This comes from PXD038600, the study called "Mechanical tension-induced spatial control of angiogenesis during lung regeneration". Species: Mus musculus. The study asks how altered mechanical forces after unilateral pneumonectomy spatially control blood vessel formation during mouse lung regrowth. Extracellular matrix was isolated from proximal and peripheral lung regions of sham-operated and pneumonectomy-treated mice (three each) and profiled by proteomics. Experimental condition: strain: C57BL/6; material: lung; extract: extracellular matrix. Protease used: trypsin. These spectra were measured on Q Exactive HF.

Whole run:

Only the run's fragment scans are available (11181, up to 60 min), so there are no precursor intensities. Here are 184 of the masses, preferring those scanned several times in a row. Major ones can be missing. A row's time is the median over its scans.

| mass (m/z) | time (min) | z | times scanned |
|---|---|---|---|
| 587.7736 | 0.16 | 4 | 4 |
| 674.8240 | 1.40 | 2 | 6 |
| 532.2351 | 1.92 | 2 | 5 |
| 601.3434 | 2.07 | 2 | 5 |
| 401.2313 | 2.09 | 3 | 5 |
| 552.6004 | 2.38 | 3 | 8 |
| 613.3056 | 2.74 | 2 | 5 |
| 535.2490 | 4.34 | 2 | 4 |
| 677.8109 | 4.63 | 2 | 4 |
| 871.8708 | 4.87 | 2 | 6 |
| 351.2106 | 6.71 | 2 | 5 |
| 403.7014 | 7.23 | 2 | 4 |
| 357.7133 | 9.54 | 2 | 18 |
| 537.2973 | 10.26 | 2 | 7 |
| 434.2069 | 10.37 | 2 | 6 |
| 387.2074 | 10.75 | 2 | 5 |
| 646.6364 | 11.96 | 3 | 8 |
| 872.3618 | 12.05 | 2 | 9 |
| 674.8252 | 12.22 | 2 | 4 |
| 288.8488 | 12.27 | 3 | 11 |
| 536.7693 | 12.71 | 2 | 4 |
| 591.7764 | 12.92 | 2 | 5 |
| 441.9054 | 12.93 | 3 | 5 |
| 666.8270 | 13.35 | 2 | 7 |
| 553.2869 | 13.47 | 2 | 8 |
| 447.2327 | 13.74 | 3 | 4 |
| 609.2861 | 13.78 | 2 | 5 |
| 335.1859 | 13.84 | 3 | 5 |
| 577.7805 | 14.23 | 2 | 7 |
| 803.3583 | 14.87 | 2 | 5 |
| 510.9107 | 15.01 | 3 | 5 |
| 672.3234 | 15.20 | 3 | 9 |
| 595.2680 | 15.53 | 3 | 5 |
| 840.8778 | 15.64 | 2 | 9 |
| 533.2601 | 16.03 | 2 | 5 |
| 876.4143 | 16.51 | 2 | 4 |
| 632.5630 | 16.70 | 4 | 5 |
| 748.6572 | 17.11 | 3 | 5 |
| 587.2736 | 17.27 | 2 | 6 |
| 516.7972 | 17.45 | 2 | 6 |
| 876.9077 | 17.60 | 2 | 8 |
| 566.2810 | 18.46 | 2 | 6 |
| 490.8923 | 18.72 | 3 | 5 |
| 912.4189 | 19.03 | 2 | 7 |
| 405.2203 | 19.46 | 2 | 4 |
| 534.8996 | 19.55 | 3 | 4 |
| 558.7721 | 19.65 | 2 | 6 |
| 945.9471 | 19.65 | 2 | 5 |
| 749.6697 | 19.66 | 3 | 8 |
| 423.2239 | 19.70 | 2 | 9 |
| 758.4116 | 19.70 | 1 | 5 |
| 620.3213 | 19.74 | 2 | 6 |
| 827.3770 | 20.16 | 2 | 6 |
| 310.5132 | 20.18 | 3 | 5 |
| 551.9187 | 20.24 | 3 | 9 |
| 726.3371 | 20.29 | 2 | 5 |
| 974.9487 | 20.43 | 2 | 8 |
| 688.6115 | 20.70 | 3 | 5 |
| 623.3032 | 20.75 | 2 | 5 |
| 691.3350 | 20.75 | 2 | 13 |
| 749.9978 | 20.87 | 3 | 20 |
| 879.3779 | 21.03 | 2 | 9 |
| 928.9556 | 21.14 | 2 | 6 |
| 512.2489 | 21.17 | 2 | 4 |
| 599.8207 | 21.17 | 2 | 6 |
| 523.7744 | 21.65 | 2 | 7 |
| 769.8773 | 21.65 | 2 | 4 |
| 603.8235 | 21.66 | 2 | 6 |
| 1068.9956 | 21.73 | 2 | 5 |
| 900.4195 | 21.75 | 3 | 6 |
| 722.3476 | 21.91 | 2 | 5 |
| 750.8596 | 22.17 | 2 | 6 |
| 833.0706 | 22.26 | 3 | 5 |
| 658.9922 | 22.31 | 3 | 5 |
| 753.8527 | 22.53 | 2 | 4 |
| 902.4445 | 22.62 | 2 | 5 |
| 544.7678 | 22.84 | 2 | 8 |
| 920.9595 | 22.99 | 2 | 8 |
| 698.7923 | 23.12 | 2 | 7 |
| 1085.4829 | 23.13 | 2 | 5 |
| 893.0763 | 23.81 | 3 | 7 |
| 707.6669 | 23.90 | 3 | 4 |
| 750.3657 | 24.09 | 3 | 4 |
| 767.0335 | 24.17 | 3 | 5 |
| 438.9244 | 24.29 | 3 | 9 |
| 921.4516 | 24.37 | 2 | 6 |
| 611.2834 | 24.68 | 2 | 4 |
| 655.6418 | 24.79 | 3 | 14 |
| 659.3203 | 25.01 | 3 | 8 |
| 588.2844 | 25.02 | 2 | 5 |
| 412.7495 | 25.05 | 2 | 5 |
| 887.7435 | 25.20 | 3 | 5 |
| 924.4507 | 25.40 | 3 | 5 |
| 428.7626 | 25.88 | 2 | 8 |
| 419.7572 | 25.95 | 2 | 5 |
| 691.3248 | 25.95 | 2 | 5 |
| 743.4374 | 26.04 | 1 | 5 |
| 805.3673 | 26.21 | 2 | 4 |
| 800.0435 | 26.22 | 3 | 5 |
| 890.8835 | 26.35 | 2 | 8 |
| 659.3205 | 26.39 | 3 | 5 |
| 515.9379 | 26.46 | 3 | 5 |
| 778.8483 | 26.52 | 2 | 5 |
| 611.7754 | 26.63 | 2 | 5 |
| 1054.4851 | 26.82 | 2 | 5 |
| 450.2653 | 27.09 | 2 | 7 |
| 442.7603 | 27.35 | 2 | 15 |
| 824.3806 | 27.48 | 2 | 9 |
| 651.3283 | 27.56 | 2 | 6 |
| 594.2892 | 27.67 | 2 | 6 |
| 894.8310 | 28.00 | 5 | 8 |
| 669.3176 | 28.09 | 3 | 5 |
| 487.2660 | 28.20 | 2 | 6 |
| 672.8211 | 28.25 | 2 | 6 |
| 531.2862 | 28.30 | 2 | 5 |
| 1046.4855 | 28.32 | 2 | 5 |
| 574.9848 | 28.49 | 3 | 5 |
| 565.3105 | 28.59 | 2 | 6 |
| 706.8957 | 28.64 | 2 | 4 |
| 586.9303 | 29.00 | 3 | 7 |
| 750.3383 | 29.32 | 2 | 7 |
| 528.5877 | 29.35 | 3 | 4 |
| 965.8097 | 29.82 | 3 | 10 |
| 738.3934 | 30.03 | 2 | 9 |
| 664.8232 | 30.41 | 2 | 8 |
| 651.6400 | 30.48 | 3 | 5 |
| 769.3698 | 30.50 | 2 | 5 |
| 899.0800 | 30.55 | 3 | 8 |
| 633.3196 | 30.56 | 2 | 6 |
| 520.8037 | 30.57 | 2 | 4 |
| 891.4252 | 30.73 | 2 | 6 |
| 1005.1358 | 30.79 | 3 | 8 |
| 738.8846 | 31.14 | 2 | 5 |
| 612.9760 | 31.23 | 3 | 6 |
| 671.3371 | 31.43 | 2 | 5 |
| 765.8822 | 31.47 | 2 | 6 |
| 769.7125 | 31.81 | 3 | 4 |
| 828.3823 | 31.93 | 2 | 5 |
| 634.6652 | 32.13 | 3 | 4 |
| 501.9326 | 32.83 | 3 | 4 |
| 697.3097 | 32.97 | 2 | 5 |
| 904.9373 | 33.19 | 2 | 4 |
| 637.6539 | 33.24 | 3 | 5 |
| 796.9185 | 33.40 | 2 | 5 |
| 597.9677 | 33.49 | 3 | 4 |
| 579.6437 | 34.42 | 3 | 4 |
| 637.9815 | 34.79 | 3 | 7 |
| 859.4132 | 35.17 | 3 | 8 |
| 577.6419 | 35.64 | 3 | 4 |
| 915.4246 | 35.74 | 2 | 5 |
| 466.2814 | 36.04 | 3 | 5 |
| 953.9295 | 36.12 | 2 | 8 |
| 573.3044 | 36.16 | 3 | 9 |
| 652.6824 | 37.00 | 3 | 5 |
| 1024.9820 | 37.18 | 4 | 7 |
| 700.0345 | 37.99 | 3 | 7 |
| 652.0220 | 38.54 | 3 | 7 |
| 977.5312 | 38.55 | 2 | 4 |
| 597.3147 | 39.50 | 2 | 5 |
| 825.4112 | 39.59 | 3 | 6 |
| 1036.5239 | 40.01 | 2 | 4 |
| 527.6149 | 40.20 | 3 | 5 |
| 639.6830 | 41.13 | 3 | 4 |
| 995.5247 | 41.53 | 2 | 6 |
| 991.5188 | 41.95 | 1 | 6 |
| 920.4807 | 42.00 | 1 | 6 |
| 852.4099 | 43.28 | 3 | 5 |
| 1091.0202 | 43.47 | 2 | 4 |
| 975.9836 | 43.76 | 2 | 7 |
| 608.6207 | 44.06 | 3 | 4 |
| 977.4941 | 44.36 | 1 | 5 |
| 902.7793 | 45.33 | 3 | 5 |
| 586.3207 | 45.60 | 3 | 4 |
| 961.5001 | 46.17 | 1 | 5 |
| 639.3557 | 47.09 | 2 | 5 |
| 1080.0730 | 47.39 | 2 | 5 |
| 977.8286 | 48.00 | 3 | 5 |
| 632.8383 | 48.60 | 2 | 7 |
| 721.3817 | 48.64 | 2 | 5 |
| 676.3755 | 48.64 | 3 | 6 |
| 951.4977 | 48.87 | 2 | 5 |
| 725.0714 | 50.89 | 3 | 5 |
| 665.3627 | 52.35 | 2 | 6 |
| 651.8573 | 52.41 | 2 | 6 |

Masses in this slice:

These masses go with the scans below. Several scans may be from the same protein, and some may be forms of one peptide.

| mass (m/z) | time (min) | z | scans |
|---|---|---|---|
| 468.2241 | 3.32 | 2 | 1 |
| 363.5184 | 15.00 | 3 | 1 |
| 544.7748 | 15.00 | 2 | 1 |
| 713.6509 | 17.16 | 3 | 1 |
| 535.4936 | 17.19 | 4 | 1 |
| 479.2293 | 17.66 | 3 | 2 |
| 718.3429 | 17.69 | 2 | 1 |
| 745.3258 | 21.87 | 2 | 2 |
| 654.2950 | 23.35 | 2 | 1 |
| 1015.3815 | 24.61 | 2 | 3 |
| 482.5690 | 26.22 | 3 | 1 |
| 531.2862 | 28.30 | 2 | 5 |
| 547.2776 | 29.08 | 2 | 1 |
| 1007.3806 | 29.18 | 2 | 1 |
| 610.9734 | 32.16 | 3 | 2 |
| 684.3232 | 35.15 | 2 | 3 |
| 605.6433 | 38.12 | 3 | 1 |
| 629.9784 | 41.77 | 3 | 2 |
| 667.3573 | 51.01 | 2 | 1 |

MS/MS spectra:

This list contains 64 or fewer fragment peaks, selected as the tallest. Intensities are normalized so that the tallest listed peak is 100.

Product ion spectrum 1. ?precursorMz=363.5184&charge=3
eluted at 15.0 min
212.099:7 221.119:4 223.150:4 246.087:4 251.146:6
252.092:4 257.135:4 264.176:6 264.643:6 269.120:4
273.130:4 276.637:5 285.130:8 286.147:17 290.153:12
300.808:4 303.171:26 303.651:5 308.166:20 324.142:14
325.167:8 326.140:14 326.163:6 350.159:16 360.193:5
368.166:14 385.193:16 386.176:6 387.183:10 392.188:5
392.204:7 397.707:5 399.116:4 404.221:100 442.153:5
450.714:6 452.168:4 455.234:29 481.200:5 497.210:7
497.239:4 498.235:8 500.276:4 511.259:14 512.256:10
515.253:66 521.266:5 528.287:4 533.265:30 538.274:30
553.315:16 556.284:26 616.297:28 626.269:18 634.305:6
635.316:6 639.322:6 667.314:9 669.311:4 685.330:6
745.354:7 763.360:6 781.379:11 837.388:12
Likeliest peptide: GLHFTETQR - 99%
Protein: Laminin subunit alpha-3 (Lama3, Q61789)
What each peak is:
251.146 int. LH
257.135 int. HF-CO
285.130 int. HF
286.147 y2-NH3
290.153 b3-H2O
303.171 y2
308.166 b3
368.166 int. HFT-H2O
386.176 int. HFT
404.221 y3
450.714 y7-H2O^2
455.234 b4
515.253 y4-H2O
528.287 a5
533.265 y4
538.274 b5-H2O
556.284 b5
616.297 y5-H2O
634.305 y5
667.314 b6-H2O
685.330 b6
763.360 y6-H2O
781.379 y6

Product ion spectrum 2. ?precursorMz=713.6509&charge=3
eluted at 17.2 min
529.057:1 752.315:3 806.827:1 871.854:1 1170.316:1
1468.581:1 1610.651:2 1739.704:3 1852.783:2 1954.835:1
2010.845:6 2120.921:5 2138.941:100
Likeliest peptide: KGTIEAAVSEC[Carbamidomethyl]DRDSGQC[Carbamidomethyl]R - 90%
Protein: Laminin subunit alpha-3 (Lama3, Q61789)
What each peak is:
1468.581 y12
1610.651 y14
1739.704 y15
1852.783 y16
2010.845 y18
2138.941 parent

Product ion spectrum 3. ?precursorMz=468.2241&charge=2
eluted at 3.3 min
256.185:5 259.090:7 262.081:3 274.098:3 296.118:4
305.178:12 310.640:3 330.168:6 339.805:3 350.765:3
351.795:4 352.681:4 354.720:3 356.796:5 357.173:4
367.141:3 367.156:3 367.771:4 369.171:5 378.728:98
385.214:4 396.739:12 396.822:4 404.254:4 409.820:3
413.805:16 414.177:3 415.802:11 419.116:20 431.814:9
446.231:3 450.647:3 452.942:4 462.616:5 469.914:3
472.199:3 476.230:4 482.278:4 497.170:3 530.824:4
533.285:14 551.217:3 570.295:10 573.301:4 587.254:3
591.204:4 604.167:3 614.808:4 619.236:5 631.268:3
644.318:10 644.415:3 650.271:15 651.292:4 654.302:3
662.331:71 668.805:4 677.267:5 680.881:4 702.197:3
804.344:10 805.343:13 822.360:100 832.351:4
Likeliest peptide: LC[Carbamidomethyl]EEVTGK - 99%
Protein: Laminin subunit alpha-3 (Lama3, Q61789)
What each peak is:
305.178 y3
404.254 y4
419.116 int. C[Carbamidomethyl]EE
533.285 y5
631.268 b5
644.318 y6-H2O
662.331 y6
804.344 y7-H2O
805.343 y7-NH3
822.360 y7

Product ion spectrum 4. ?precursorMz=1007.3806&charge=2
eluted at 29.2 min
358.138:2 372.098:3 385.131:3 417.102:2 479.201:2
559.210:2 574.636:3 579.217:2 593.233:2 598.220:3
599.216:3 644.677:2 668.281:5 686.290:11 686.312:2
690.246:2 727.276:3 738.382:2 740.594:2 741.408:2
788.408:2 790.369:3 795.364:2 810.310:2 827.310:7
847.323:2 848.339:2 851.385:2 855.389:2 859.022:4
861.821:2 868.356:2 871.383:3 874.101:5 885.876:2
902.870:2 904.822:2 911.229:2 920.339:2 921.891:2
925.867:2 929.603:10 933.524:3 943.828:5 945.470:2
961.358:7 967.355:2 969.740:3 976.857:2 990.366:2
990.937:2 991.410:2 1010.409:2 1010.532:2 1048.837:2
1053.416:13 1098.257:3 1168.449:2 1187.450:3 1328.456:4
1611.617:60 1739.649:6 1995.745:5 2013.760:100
Likeliest peptide: DGTEPSVC[Carbamidomethyl]DPETGAC[Carbamidomethyl]MC[Carbamidomethyl]K - 90%
Protein: Laminin subunit alpha-3 (Lama3, Q61789)
What each peak is:
385.131 b4-H2O
598.220 y4
668.281 b7-H2O
686.290 b7
810.310 y7-NH3
827.310 y7
861.821 y15-H2O^2
961.358 b9
1053.416 y9
1168.449 y10
1187.450 b11
1328.456 y11
1611.617 y14
2013.760 parent

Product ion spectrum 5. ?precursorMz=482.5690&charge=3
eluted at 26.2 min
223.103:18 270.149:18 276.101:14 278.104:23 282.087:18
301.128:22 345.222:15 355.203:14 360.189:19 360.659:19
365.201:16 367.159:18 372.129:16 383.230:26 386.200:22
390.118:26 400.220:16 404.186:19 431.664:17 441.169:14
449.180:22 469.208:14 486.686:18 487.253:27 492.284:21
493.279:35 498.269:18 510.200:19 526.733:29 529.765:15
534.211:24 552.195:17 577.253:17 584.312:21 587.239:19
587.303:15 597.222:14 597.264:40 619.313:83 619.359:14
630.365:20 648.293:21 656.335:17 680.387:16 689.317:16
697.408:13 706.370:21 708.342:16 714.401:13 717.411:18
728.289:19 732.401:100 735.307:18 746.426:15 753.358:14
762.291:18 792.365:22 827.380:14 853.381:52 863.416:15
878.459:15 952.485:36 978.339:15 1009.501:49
Likeliest peptide: VSSYGGYLTYHAK - 90%
Protein: Laminin subunit alpha-3 (Lama3, Q61789)
What each peak is:
355.203 y3
619.313 y5
714.401 y6-H2O
732.401 y6
827.380 b8
952.485 y8
1009.501 y9

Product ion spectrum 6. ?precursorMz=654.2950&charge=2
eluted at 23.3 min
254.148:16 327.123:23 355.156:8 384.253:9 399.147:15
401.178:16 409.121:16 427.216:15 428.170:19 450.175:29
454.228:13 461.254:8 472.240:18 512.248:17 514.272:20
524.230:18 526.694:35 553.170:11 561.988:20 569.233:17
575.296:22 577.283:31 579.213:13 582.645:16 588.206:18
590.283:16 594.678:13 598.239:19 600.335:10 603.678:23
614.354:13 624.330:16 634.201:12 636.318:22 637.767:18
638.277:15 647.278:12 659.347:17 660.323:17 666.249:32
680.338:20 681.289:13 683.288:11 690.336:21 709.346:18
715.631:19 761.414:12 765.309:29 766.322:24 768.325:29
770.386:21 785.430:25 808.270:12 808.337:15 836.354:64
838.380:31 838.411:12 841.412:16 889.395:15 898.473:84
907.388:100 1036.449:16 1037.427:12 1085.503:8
Likeliest peptide: GTIEAAVSEC[Carbamidomethyl]DR - 99%
Protein: Laminin subunit alpha-3 (Lama3, Q61789)
What each peak is:
254.148 b3-H2O
450.175 y3
454.228 b5-H2O
472.240 b5
579.213 y4
624.330 b7-H2O
666.249 y5
765.309 y6
836.354 y7
889.395 y8-H2O
907.388 y8
1036.449 y9

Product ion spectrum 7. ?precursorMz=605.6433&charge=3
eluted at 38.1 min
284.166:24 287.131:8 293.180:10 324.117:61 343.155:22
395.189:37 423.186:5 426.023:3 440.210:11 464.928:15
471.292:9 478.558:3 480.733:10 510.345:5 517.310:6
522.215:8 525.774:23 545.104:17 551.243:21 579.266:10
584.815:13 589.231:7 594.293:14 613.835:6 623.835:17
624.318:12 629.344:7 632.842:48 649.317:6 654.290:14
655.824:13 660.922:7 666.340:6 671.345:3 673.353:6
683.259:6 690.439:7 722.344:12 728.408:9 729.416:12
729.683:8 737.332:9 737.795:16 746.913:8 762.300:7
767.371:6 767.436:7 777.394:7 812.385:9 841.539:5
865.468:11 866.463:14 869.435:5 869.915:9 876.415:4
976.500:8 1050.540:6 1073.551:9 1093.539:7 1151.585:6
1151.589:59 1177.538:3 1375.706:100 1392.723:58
Likeliest peptide: [Gln->pyro-Glu]-QPDVQLTGQHMSLIHK - 99%
Protein: Laminin subunit alpha-3 (Lama3, Q61789)
What each peak is:
284.166 y2
287.131 int. TGQ
324.117 b3
395.189 a4
423.186 b4
440.210 int. PDVQ
510.345 y4
525.774 y9^2
551.243 b5
623.835 y11-H2O^2
624.318 y11-NH3^2
632.842 y11^2
728.408 y6
865.468 y7
976.500 y8-NH3
1050.540 y9
1151.589 y10
1375.706 y12-NH3
1392.723 y12

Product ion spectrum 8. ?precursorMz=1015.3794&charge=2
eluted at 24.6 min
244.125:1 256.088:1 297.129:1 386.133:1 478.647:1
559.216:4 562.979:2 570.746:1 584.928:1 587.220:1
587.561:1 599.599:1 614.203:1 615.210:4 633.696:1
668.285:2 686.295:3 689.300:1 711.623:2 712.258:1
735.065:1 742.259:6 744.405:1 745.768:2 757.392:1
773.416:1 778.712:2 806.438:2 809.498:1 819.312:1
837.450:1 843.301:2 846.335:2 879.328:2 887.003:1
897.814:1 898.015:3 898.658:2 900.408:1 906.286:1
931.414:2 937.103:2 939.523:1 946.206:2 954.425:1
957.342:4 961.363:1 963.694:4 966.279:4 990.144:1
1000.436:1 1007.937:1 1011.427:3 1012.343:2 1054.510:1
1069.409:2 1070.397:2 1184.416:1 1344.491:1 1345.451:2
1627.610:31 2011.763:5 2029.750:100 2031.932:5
Against scan 4, this peptide measures about 16.00 Da heavier. Recurring here: scan 4's b7 and b9. Moved by the same mass: scan 4's y4 to 614.203, y7 to 843.301, y9 to 1069.409, y14 to 1627.610.
Likeliest peptide: DGTEPSVC[Carbamidomethyl]DPETGAC[Carbamidomethyl]M[Oxidation]C[Carbamidomethyl]K - 90%
Protein: Laminin subunit alpha-3 (Lama3, Q61789)
What each peak is:
256.088 b3-H2O
559.216 int. PSVC[Carbamidomethyl]D
587.220 b6
614.203 y4
668.285 b7-H2O
686.295 b7
742.259 y6
843.301 y7
846.335 b8
961.363 b9
1069.409 y9
1184.416 y10
1344.491 y11
1627.610 y14
2029.750 parent

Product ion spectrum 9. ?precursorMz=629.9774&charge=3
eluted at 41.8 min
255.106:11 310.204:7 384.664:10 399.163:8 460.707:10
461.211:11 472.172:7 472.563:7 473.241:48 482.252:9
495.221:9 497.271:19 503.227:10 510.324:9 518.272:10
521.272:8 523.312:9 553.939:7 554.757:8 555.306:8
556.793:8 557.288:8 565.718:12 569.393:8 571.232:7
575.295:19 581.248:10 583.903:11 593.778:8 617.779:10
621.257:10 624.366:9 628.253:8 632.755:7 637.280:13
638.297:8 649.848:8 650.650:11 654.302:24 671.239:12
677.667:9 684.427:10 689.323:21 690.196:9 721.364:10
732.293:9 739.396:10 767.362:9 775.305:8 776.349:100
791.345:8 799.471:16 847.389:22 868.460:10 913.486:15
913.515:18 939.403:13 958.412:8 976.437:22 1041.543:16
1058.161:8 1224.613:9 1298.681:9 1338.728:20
Likeliest peptide: LTLGEVGLEEASDTGSGPR - 90%
Protein: Laminin subunit alpha-3 (Lama3, Q61789)
What each peak is:
473.241 y5
638.297 y13^2
689.323 y7
776.349 y8
847.389 y9
958.412 y10-H2O
976.437 y10
1041.543 b10

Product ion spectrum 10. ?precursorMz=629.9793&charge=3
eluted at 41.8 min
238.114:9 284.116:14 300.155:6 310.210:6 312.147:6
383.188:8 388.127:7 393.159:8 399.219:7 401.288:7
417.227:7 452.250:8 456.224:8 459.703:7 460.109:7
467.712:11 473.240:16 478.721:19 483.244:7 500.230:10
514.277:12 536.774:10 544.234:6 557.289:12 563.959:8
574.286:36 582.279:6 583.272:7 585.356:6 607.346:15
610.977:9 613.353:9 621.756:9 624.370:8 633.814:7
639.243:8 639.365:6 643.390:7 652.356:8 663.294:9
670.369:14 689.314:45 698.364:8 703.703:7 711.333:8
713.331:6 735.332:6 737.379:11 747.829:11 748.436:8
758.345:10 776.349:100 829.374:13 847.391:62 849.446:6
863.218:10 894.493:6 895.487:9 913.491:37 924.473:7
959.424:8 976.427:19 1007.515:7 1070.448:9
Same precursor as scan 9 and at about the same time. Shared peaks include scan 9's y5, y7, y8, y9 and y10.
Likeliest peptide: LTLGEVGLEEASDTGSGPR - 99%
Protein: Laminin subunit alpha-3 (Lama3, Q61789)
What each peak is:
300.155 int. LGE
310.210 b3-H2O
399.219 int. LGEV
456.224 y5-NH3
473.240 y5
514.277 b5
544.234 y11-H2O^2
574.286 y6
585.356 a6
613.353 b6
652.356 b7-H2O
670.369 b7
689.314 y7
758.345 y8-H2O
776.349 y8
829.374 y9-H2O
847.391 y9
894.493 b9-H2O
976.427 y10

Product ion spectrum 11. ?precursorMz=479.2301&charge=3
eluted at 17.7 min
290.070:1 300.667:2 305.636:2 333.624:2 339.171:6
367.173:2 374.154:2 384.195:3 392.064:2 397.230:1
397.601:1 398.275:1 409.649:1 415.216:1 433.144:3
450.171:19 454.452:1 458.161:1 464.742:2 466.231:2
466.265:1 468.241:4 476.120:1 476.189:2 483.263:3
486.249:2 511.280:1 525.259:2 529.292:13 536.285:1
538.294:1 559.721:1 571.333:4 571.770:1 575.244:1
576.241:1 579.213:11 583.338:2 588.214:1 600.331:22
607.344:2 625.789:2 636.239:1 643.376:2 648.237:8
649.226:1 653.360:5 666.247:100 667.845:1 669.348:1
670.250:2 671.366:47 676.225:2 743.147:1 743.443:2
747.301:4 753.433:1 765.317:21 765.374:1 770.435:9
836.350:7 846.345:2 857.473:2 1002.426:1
Relative to scan 6, this peptide measures about 128.09 Da heavier. Shared peaks include that scan's y3, y4, y5, y6 and y7. Shifted by that mass: scan 6's b5 to 600.331 (b6 here).
Likeliest peptide: KGTIEAAVSEC[Carbamidomethyl]DR - 99%
Protein: Laminin subunit alpha-3 (Lama3, Q61789)
What each peak is:
300.667 b6^2
333.624 y5^2
374.154 y6-H2O^2
415.216 int. TIEA
433.144 y3-NH3
450.171 y3
511.280 b5-H2O
529.292 b5
579.213 y4
600.331 b6
625.789 y11^2
643.376 a7
648.237 y5-H2O
649.226 y5-NH3
653.360 b7-H2O
666.247 y5
671.366 b7
747.301 y6-H2O
765.317 y6
770.435 b8
836.350 y7
857.473 b9

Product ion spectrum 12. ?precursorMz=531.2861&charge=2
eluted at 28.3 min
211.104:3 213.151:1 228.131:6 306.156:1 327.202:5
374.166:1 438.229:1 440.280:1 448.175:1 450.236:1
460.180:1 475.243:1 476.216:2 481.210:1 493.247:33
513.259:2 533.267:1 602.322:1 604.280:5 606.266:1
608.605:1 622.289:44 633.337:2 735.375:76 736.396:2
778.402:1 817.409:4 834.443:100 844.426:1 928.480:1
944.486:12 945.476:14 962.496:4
Likeliest peptide: VQVIEGNFR - 99%
Protein: Laminin subunit alpha-3 (Lama3, Q61789)
What each peak is:
211.104 b2-NH3
228.131 b2
327.202 b3
440.280 b4
476.216 y4-NH3
493.247 y4
604.280 y5-H2O
622.289 y5
735.375 y6
817.409 y7-NH3
834.443 y7
944.486 y8-H2O
945.476 y8-NH3
962.496 y8

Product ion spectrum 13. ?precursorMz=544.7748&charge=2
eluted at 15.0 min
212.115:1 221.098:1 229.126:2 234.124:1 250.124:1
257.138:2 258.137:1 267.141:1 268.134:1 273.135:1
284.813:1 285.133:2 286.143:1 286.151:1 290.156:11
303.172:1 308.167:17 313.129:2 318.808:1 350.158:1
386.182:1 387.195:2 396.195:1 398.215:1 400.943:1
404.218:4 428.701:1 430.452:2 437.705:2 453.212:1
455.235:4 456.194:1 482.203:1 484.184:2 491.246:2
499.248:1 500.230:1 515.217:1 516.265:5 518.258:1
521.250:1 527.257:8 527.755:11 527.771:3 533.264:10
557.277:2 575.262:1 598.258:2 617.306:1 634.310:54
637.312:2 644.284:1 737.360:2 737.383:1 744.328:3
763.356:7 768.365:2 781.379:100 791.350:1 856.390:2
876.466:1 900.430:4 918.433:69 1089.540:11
Same neutral mass as scan 1, at another charge and at about the same time. Shared peaks include that scan's b3, b4, y2, y3, y4, y5 and y6.
Likeliest peptide: GLHFTETQR - 99%
Protein: Laminin subunit alpha-3 (Lama3, Q61789)
What each peak is:
257.138 int. HF-CO
258.137 y4-H2O^2
267.141 y4^2
285.133 int. HF
286.151 y2-NH3
290.156 b3-H2O
303.172 y2
308.167 b3
386.182 int. HFT
387.195 y3-NH3
398.215 int. LHF
404.218 y3
455.235 b4
515.217 int. HFTE
516.265 y8^2
533.264 y4
634.310 y5
763.356 y6-H2O
768.365 b7-H2O
781.379 y6
900.430 y7-H2O
918.433 y7

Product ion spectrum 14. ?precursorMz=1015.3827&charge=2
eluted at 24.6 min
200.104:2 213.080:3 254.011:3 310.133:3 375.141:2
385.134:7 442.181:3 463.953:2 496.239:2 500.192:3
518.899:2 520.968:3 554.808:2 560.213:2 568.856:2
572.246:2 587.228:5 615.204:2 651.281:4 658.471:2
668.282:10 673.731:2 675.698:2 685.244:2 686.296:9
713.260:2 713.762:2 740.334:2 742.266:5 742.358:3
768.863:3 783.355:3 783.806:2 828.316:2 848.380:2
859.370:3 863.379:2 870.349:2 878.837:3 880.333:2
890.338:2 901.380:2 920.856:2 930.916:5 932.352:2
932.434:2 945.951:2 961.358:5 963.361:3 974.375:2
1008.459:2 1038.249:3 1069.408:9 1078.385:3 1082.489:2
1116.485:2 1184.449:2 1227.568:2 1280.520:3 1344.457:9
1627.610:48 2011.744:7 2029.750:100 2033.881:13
The same precursor as scan 8 and at about the same time. Shared peaks include that scan's b6, b7, b9, y6, y9 and y14.
Likeliest peptide: DGTEPSVC[Carbamidomethyl]DPETGAC[Carbamidomethyl]M[Oxidation]C[Carbamidomethyl]K - 99%
Protein: Laminin subunit alpha-3 (Lama3, Q61789)
What each peak is:
385.134 b4-H2O
500.192 b5
587.228 b6
668.282 b7-H2O
685.244 y5
686.296 b7
713.260 y12-H2O^2
713.762 y12-NH3^2
742.266 y6
828.316 b8-H2O
878.837 y15^2
920.856 y16-NH3^2
961.358 b9
1069.408 y9
1184.449 y10
1344.457 y11
1627.610 y14
2029.750 parent

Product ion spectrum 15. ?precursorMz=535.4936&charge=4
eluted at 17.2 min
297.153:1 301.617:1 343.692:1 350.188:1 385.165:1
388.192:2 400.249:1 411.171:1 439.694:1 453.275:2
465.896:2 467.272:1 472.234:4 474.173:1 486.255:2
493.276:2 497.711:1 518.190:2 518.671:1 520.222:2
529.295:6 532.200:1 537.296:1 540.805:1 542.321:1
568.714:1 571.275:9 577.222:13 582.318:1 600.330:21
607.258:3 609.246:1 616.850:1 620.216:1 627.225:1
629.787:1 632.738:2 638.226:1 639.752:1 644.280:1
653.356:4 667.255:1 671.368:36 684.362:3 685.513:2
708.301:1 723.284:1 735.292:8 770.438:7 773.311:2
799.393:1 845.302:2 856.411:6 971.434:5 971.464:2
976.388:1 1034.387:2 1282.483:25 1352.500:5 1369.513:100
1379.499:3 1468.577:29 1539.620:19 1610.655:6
Compared with scan 11, this peptide measures about 703.28 Da heavier. Shared peaks include scan 11's b5, b6, b7 and b8. Shifted by that mass: that scan's y4 to 1282.483 (y10 here), y5 to 1369.513 (y11 here), y6 to 1468.577 (y12 here), y7 to 1539.620 (y13 here).
Likeliest peptide: KGTIEAAVSEC[Carbamidomethyl]DRDSGQC[Carbamidomethyl]R - 99%
Protein: Laminin subunit alpha-3 (Lama3, Q61789)
What each peak is:
400.249 b4
439.694 y7^2
520.222 y4
529.295 b5
568.714 y9-NH3^2
577.222 y9^2
582.318 b6-H2O
600.330 b6
607.258 y5
632.738 y10-H2O^2
653.356 b7-H2O
671.368 b7
770.438 b8
976.388 y8-NH3
1282.483 y10
1352.500 y11-NH3
1369.513 y11
1468.577 y12
1539.620 y13
1610.655 y14
Probable co-eluting peptide: VDGDLPPDSR, charge 2, m/z 535.76; its peaks: y6 684.362, y7 799.393, y8 856.411, y9 971.434

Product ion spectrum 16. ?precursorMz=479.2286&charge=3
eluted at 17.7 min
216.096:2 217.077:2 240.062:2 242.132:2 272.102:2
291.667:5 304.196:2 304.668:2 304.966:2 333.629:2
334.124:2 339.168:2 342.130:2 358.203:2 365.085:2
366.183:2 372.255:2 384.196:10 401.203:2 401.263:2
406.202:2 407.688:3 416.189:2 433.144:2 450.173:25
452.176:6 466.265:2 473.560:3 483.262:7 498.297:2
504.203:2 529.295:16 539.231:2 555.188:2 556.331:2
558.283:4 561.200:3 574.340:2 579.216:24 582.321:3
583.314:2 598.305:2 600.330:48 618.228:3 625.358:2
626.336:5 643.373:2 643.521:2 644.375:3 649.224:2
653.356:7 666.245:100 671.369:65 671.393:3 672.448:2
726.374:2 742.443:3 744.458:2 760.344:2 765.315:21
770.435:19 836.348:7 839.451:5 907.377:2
Same precursor as scan 11 and at about the same time. Shared peaks include scan 11's b7, b8, y3, y4, y5, y5^2, y6 and y7.
Likeliest peptide: KGTIEAAVSEC[Carbamidomethyl]DR - 99%
Protein: Laminin subunit alpha-3 (Lama3, Q61789)
What each peak is:
217.077 y3-NH3^2
291.667 b6-H2O^2
333.629 y5^2
401.203 int. GTIE
433.144 y3-NH3
450.173 y3
473.560 parent-NH3^3
529.295 b5
561.200 y4-H2O
579.216 y4
582.321 b6-H2O
600.330 b6
643.373 a7
649.224 y5-NH3
653.356 b7-H2O
666.245 y5
671.369 b7
742.443 a8
765.315 y6
770.435 b8
836.348 y7
839.451 b9-H2O
907.377 y8

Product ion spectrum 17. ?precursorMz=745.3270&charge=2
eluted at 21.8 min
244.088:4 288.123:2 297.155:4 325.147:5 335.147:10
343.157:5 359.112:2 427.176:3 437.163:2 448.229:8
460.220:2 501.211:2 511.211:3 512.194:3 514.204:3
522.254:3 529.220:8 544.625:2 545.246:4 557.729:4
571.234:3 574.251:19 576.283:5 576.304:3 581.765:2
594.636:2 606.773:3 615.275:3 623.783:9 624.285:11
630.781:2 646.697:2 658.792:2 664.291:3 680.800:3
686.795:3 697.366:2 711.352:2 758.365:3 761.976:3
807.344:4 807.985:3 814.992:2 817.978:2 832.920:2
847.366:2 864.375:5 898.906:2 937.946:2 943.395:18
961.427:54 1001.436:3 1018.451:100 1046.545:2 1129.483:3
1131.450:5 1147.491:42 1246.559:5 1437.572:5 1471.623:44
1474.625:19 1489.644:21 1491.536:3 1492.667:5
Likeliest peptide: ENVEGPQC[Carbamidomethyl]QLC[Carbamidomethyl]R - 99%
Protein: Laminin subunit alpha-3 (Lama3, Q61789)
What each peak is:
244.088 b2
325.147 b3-H2O
335.147 y2
343.157 b3
448.229 y3
501.211 y8-NH3^2
511.211 b5-H2O
512.194 b5-NH3
514.204 int. PQC[Carbamidomethyl]Q
529.220 b5
574.251 y9^2
576.283 y4
615.275 y10-NH3^2
623.783 y10^2
624.285 y10^2 M+1
680.800 y11^2
864.375 y6
961.427 y7
1018.451 y8
1129.483 y9-H2O
1147.491 y9
1246.559 y10
1489.644 parent

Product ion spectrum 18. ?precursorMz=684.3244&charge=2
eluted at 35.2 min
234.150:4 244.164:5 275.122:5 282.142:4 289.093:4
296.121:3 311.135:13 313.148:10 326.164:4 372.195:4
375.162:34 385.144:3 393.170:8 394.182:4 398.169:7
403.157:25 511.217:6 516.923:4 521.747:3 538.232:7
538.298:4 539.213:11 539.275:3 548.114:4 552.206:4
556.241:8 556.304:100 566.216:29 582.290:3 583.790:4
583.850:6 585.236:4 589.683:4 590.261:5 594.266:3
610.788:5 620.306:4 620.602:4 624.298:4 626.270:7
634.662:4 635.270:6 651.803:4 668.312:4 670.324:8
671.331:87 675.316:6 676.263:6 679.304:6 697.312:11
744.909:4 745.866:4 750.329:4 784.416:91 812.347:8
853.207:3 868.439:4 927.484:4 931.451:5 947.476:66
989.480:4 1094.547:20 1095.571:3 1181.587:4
Likeliest peptide: EGSFYLDPTNPK - 99%
Protein: Laminin subunit alpha-3 (Lama3, Q61789)
What each peak is:
244.164 y2
311.135 int. FY
313.148 int. PTN
398.169 int. SFY
403.157 b4-H2O
538.298 y5-H2O
539.275 y5-NH3
556.304 y5
566.216 b5-H2O
582.290 y10-H2O^2
671.331 y6
675.316 parent-H2O^2
679.304 b6-H2O
697.312 b6
784.416 y7
812.347 b7
947.476 y8
1094.547 y9
1181.587 y10

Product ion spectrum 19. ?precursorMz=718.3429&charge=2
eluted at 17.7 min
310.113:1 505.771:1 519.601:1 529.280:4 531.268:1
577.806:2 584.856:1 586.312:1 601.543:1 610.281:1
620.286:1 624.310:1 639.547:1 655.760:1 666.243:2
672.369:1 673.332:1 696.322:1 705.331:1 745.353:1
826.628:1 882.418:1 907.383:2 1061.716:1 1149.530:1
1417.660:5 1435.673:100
Likeliest peptide: KGTIEAAVSEC[Carbamidomethyl]DR - 90%
Protein: Laminin subunit alpha-3 (Lama3, Q61789)
What each peak is:
666.243 y5
907.383 y8
1149.530 y10

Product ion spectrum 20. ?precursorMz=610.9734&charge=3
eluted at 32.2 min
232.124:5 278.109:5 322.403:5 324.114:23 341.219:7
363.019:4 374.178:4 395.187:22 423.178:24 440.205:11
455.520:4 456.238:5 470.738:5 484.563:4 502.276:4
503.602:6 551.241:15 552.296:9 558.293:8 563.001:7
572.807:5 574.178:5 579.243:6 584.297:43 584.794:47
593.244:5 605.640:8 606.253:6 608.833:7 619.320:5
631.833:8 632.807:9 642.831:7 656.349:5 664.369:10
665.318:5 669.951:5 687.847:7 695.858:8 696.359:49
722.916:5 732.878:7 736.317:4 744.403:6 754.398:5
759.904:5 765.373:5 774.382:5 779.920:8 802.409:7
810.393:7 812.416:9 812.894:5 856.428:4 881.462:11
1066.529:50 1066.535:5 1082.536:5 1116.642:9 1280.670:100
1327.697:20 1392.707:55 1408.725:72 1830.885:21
Against scan 7, the neutral mass is about 15.99 Da heavier. Recurring here: that scan's b3 and b5. Shifted by that mass: scan 7's y6 to 744.403, y7 to 881.462, y9 to 1066.535, y12 to 1408.725.
Likeliest peptide: [Gln->pyro-Glu]-QPDVQLTGQHM[Oxidation]SLIHK - 99%
Protein: Laminin subunit alpha-3 (Lama3, Q61789)
What each peak is:
324.114 b3
341.219 int. VQL
551.241 b5
552.296 y10-CH4SO^2
584.297 y10^2
584.794 y10^2 M+1
631.833 y11-H2O^2
695.858 y12-H2O^2
696.359 y12-NH3^2
744.403 y6
754.398 y13^2
765.373 b7
774.382 b14^2
881.462 y7
1066.535 y9
1280.670 y11
1408.725 y12

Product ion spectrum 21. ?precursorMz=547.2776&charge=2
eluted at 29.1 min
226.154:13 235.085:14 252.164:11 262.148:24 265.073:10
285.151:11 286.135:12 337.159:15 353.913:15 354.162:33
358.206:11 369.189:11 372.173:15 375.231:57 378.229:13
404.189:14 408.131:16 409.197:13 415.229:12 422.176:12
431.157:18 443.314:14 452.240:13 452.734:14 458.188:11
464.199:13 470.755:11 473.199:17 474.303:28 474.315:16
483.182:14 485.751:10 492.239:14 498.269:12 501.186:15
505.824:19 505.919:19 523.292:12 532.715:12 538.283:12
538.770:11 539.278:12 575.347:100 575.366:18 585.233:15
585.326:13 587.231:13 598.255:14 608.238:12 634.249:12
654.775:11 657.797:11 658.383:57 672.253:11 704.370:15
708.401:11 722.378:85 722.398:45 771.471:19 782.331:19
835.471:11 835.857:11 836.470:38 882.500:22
Likeliest peptide: EELM[Oxidation]TVLSR - 99%
Protein: Laminin subunit alpha-3 (Lama3, Q61789)
What each peak is:
262.148 y2
354.162 b3-H2O
358.206 y3-NH3
372.173 b3
375.231 y3
474.303 y4
538.770 parent-NH3^2
575.347 y5
658.383 y6-CH4SO
704.370 y6-H2O
722.378 y6
835.471 y7

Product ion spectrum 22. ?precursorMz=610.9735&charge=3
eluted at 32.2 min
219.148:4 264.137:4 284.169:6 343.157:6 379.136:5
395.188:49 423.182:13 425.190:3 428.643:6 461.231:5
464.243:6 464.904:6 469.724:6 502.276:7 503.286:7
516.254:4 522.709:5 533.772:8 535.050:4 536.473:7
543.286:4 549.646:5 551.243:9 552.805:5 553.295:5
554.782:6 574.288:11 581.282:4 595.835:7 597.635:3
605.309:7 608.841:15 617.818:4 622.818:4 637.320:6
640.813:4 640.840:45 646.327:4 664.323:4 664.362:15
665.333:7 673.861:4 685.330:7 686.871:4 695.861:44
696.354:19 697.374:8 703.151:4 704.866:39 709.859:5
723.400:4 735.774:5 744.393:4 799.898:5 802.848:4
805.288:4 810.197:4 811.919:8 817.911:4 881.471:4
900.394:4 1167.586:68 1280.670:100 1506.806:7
The same precursor as scan 20 and at about the same time. Shared peaks include scan 20's b5, y6, y7 and y11.
Likeliest peptide: [Gln->pyro-Glu]-QPDVQLTGQHM[Oxidation]SLIHK - 99%
Protein: Laminin subunit alpha-3 (Lama3, Q61789)
What each peak is:
284.169 y2
343.157 int. DVQ
395.188 a4
423.182 b4
533.772 y9^2
551.243 b5
553.295 int. PDVQL
608.841 y11-CH4SO^2
640.840 y11^2
664.323 b6
695.861 y12-H2O^2
696.354 y12-NH3^2
704.866 y12^2
744.393 y6
811.919 y14^2
881.471 y7
1167.586 y10
1280.670 y11

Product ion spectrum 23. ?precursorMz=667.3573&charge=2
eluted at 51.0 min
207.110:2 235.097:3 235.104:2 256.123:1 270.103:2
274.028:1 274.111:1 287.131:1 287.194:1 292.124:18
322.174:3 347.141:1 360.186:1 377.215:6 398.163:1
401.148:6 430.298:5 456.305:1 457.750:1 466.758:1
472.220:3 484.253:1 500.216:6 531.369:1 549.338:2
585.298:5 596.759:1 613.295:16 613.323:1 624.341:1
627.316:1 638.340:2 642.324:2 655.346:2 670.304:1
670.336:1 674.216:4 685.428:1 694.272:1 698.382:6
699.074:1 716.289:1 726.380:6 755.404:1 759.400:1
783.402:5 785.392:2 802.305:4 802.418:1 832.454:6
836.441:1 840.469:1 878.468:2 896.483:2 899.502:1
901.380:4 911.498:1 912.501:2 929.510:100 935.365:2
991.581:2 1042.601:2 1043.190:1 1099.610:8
Likeliest peptide: SFGLPGDMVLLGK - 90%
Protein: Laminin subunit alpha-3 (Lama3, Q61789)
What each peak is:
207.110 a2
235.104 b2
292.124 b3
401.148 int. PGDM
430.298 y4
484.253 b5-H2O
500.216 int. PGDMV
613.295 int. PGDMVL
832.454 y8
911.498 y9-H2O
912.501 y9-NH3
929.510 y9
1042.601 y10
1099.610 y11

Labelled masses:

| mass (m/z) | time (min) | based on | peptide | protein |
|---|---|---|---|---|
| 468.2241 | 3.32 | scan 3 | LC[Carbamidomethyl]EEVTGK | Lama3 |
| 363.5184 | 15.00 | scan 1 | GLHFTETQR | Lama3 |
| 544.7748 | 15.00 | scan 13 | GLHFTETQR | Lama3 |
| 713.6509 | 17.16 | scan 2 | KGTIEAAVSEC[Carbamidomethyl]DRDSGQC[Carbamidomethyl]R | Lama3 |
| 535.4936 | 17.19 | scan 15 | KGTIEAAVSEC[Carbamidomethyl]DRDSGQC[Carbamidomethyl]R | Lama3 |
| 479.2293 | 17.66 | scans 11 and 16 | KGTIEAAVSEC[Carbamidomethyl]DR | Lama3 |
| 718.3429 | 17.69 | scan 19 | KGTIEAAVSEC[Carbamidomethyl]DR | Lama3 |
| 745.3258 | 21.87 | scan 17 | ENVEGPQC[Carbamidomethyl]QLC[Carbamidomethyl]R | Lama3 |
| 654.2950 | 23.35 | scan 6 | GTIEAAVSEC[Carbamidomethyl]DR | Lama3 |
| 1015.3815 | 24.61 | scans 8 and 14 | DGTEPSVC[Carbamidomethyl]DPETGAC[Carbamidomethyl]M[Oxidation]C[Carbamidomethyl]K | Lama3 |
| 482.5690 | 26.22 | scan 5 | VSSYGGYLTYHAK | Lama3 |
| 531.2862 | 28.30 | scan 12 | VQVIEGNFR | Lama3 |
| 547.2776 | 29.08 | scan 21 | EELM[Oxidation]TVLSR | Lama3 |
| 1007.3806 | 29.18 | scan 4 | DGTEPSVC[Carbamidomethyl]DPETGAC[Carbamidomethyl]MC[Carbamidomethyl]K | Lama3 |
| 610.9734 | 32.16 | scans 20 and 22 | [Gln->pyro-Glu]-QPDVQLTGQHM[Oxidation]SLIHK | Lama3 |
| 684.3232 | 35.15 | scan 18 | EGSFYLDPTNPK | Lama3 |
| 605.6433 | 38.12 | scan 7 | [Gln->pyro-Glu]-QPDVQLTGQHMSLIHK | Lama3 |
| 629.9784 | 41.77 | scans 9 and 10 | LTLGEVGLEEASDTGSGPR | Lama3 |
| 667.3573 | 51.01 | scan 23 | SFGLPGDMVLLGK | Lama3 |

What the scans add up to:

- Scans 1, 2, 3, 4, 5, 6, 7, 8, 9, 10, 11, 12, 13, 14, 15, 16, 17, 18, 19, 20, 21, 22 and 23: 14 peptides of Laminin subunit alpha-3 (Lama3, Q61789). These scans cover residues 1315-1322, 1358-1376, 1407-1448, 1526-1567, 1582-1590, 1601-1609 and 1617-1644 of its 3330 residues.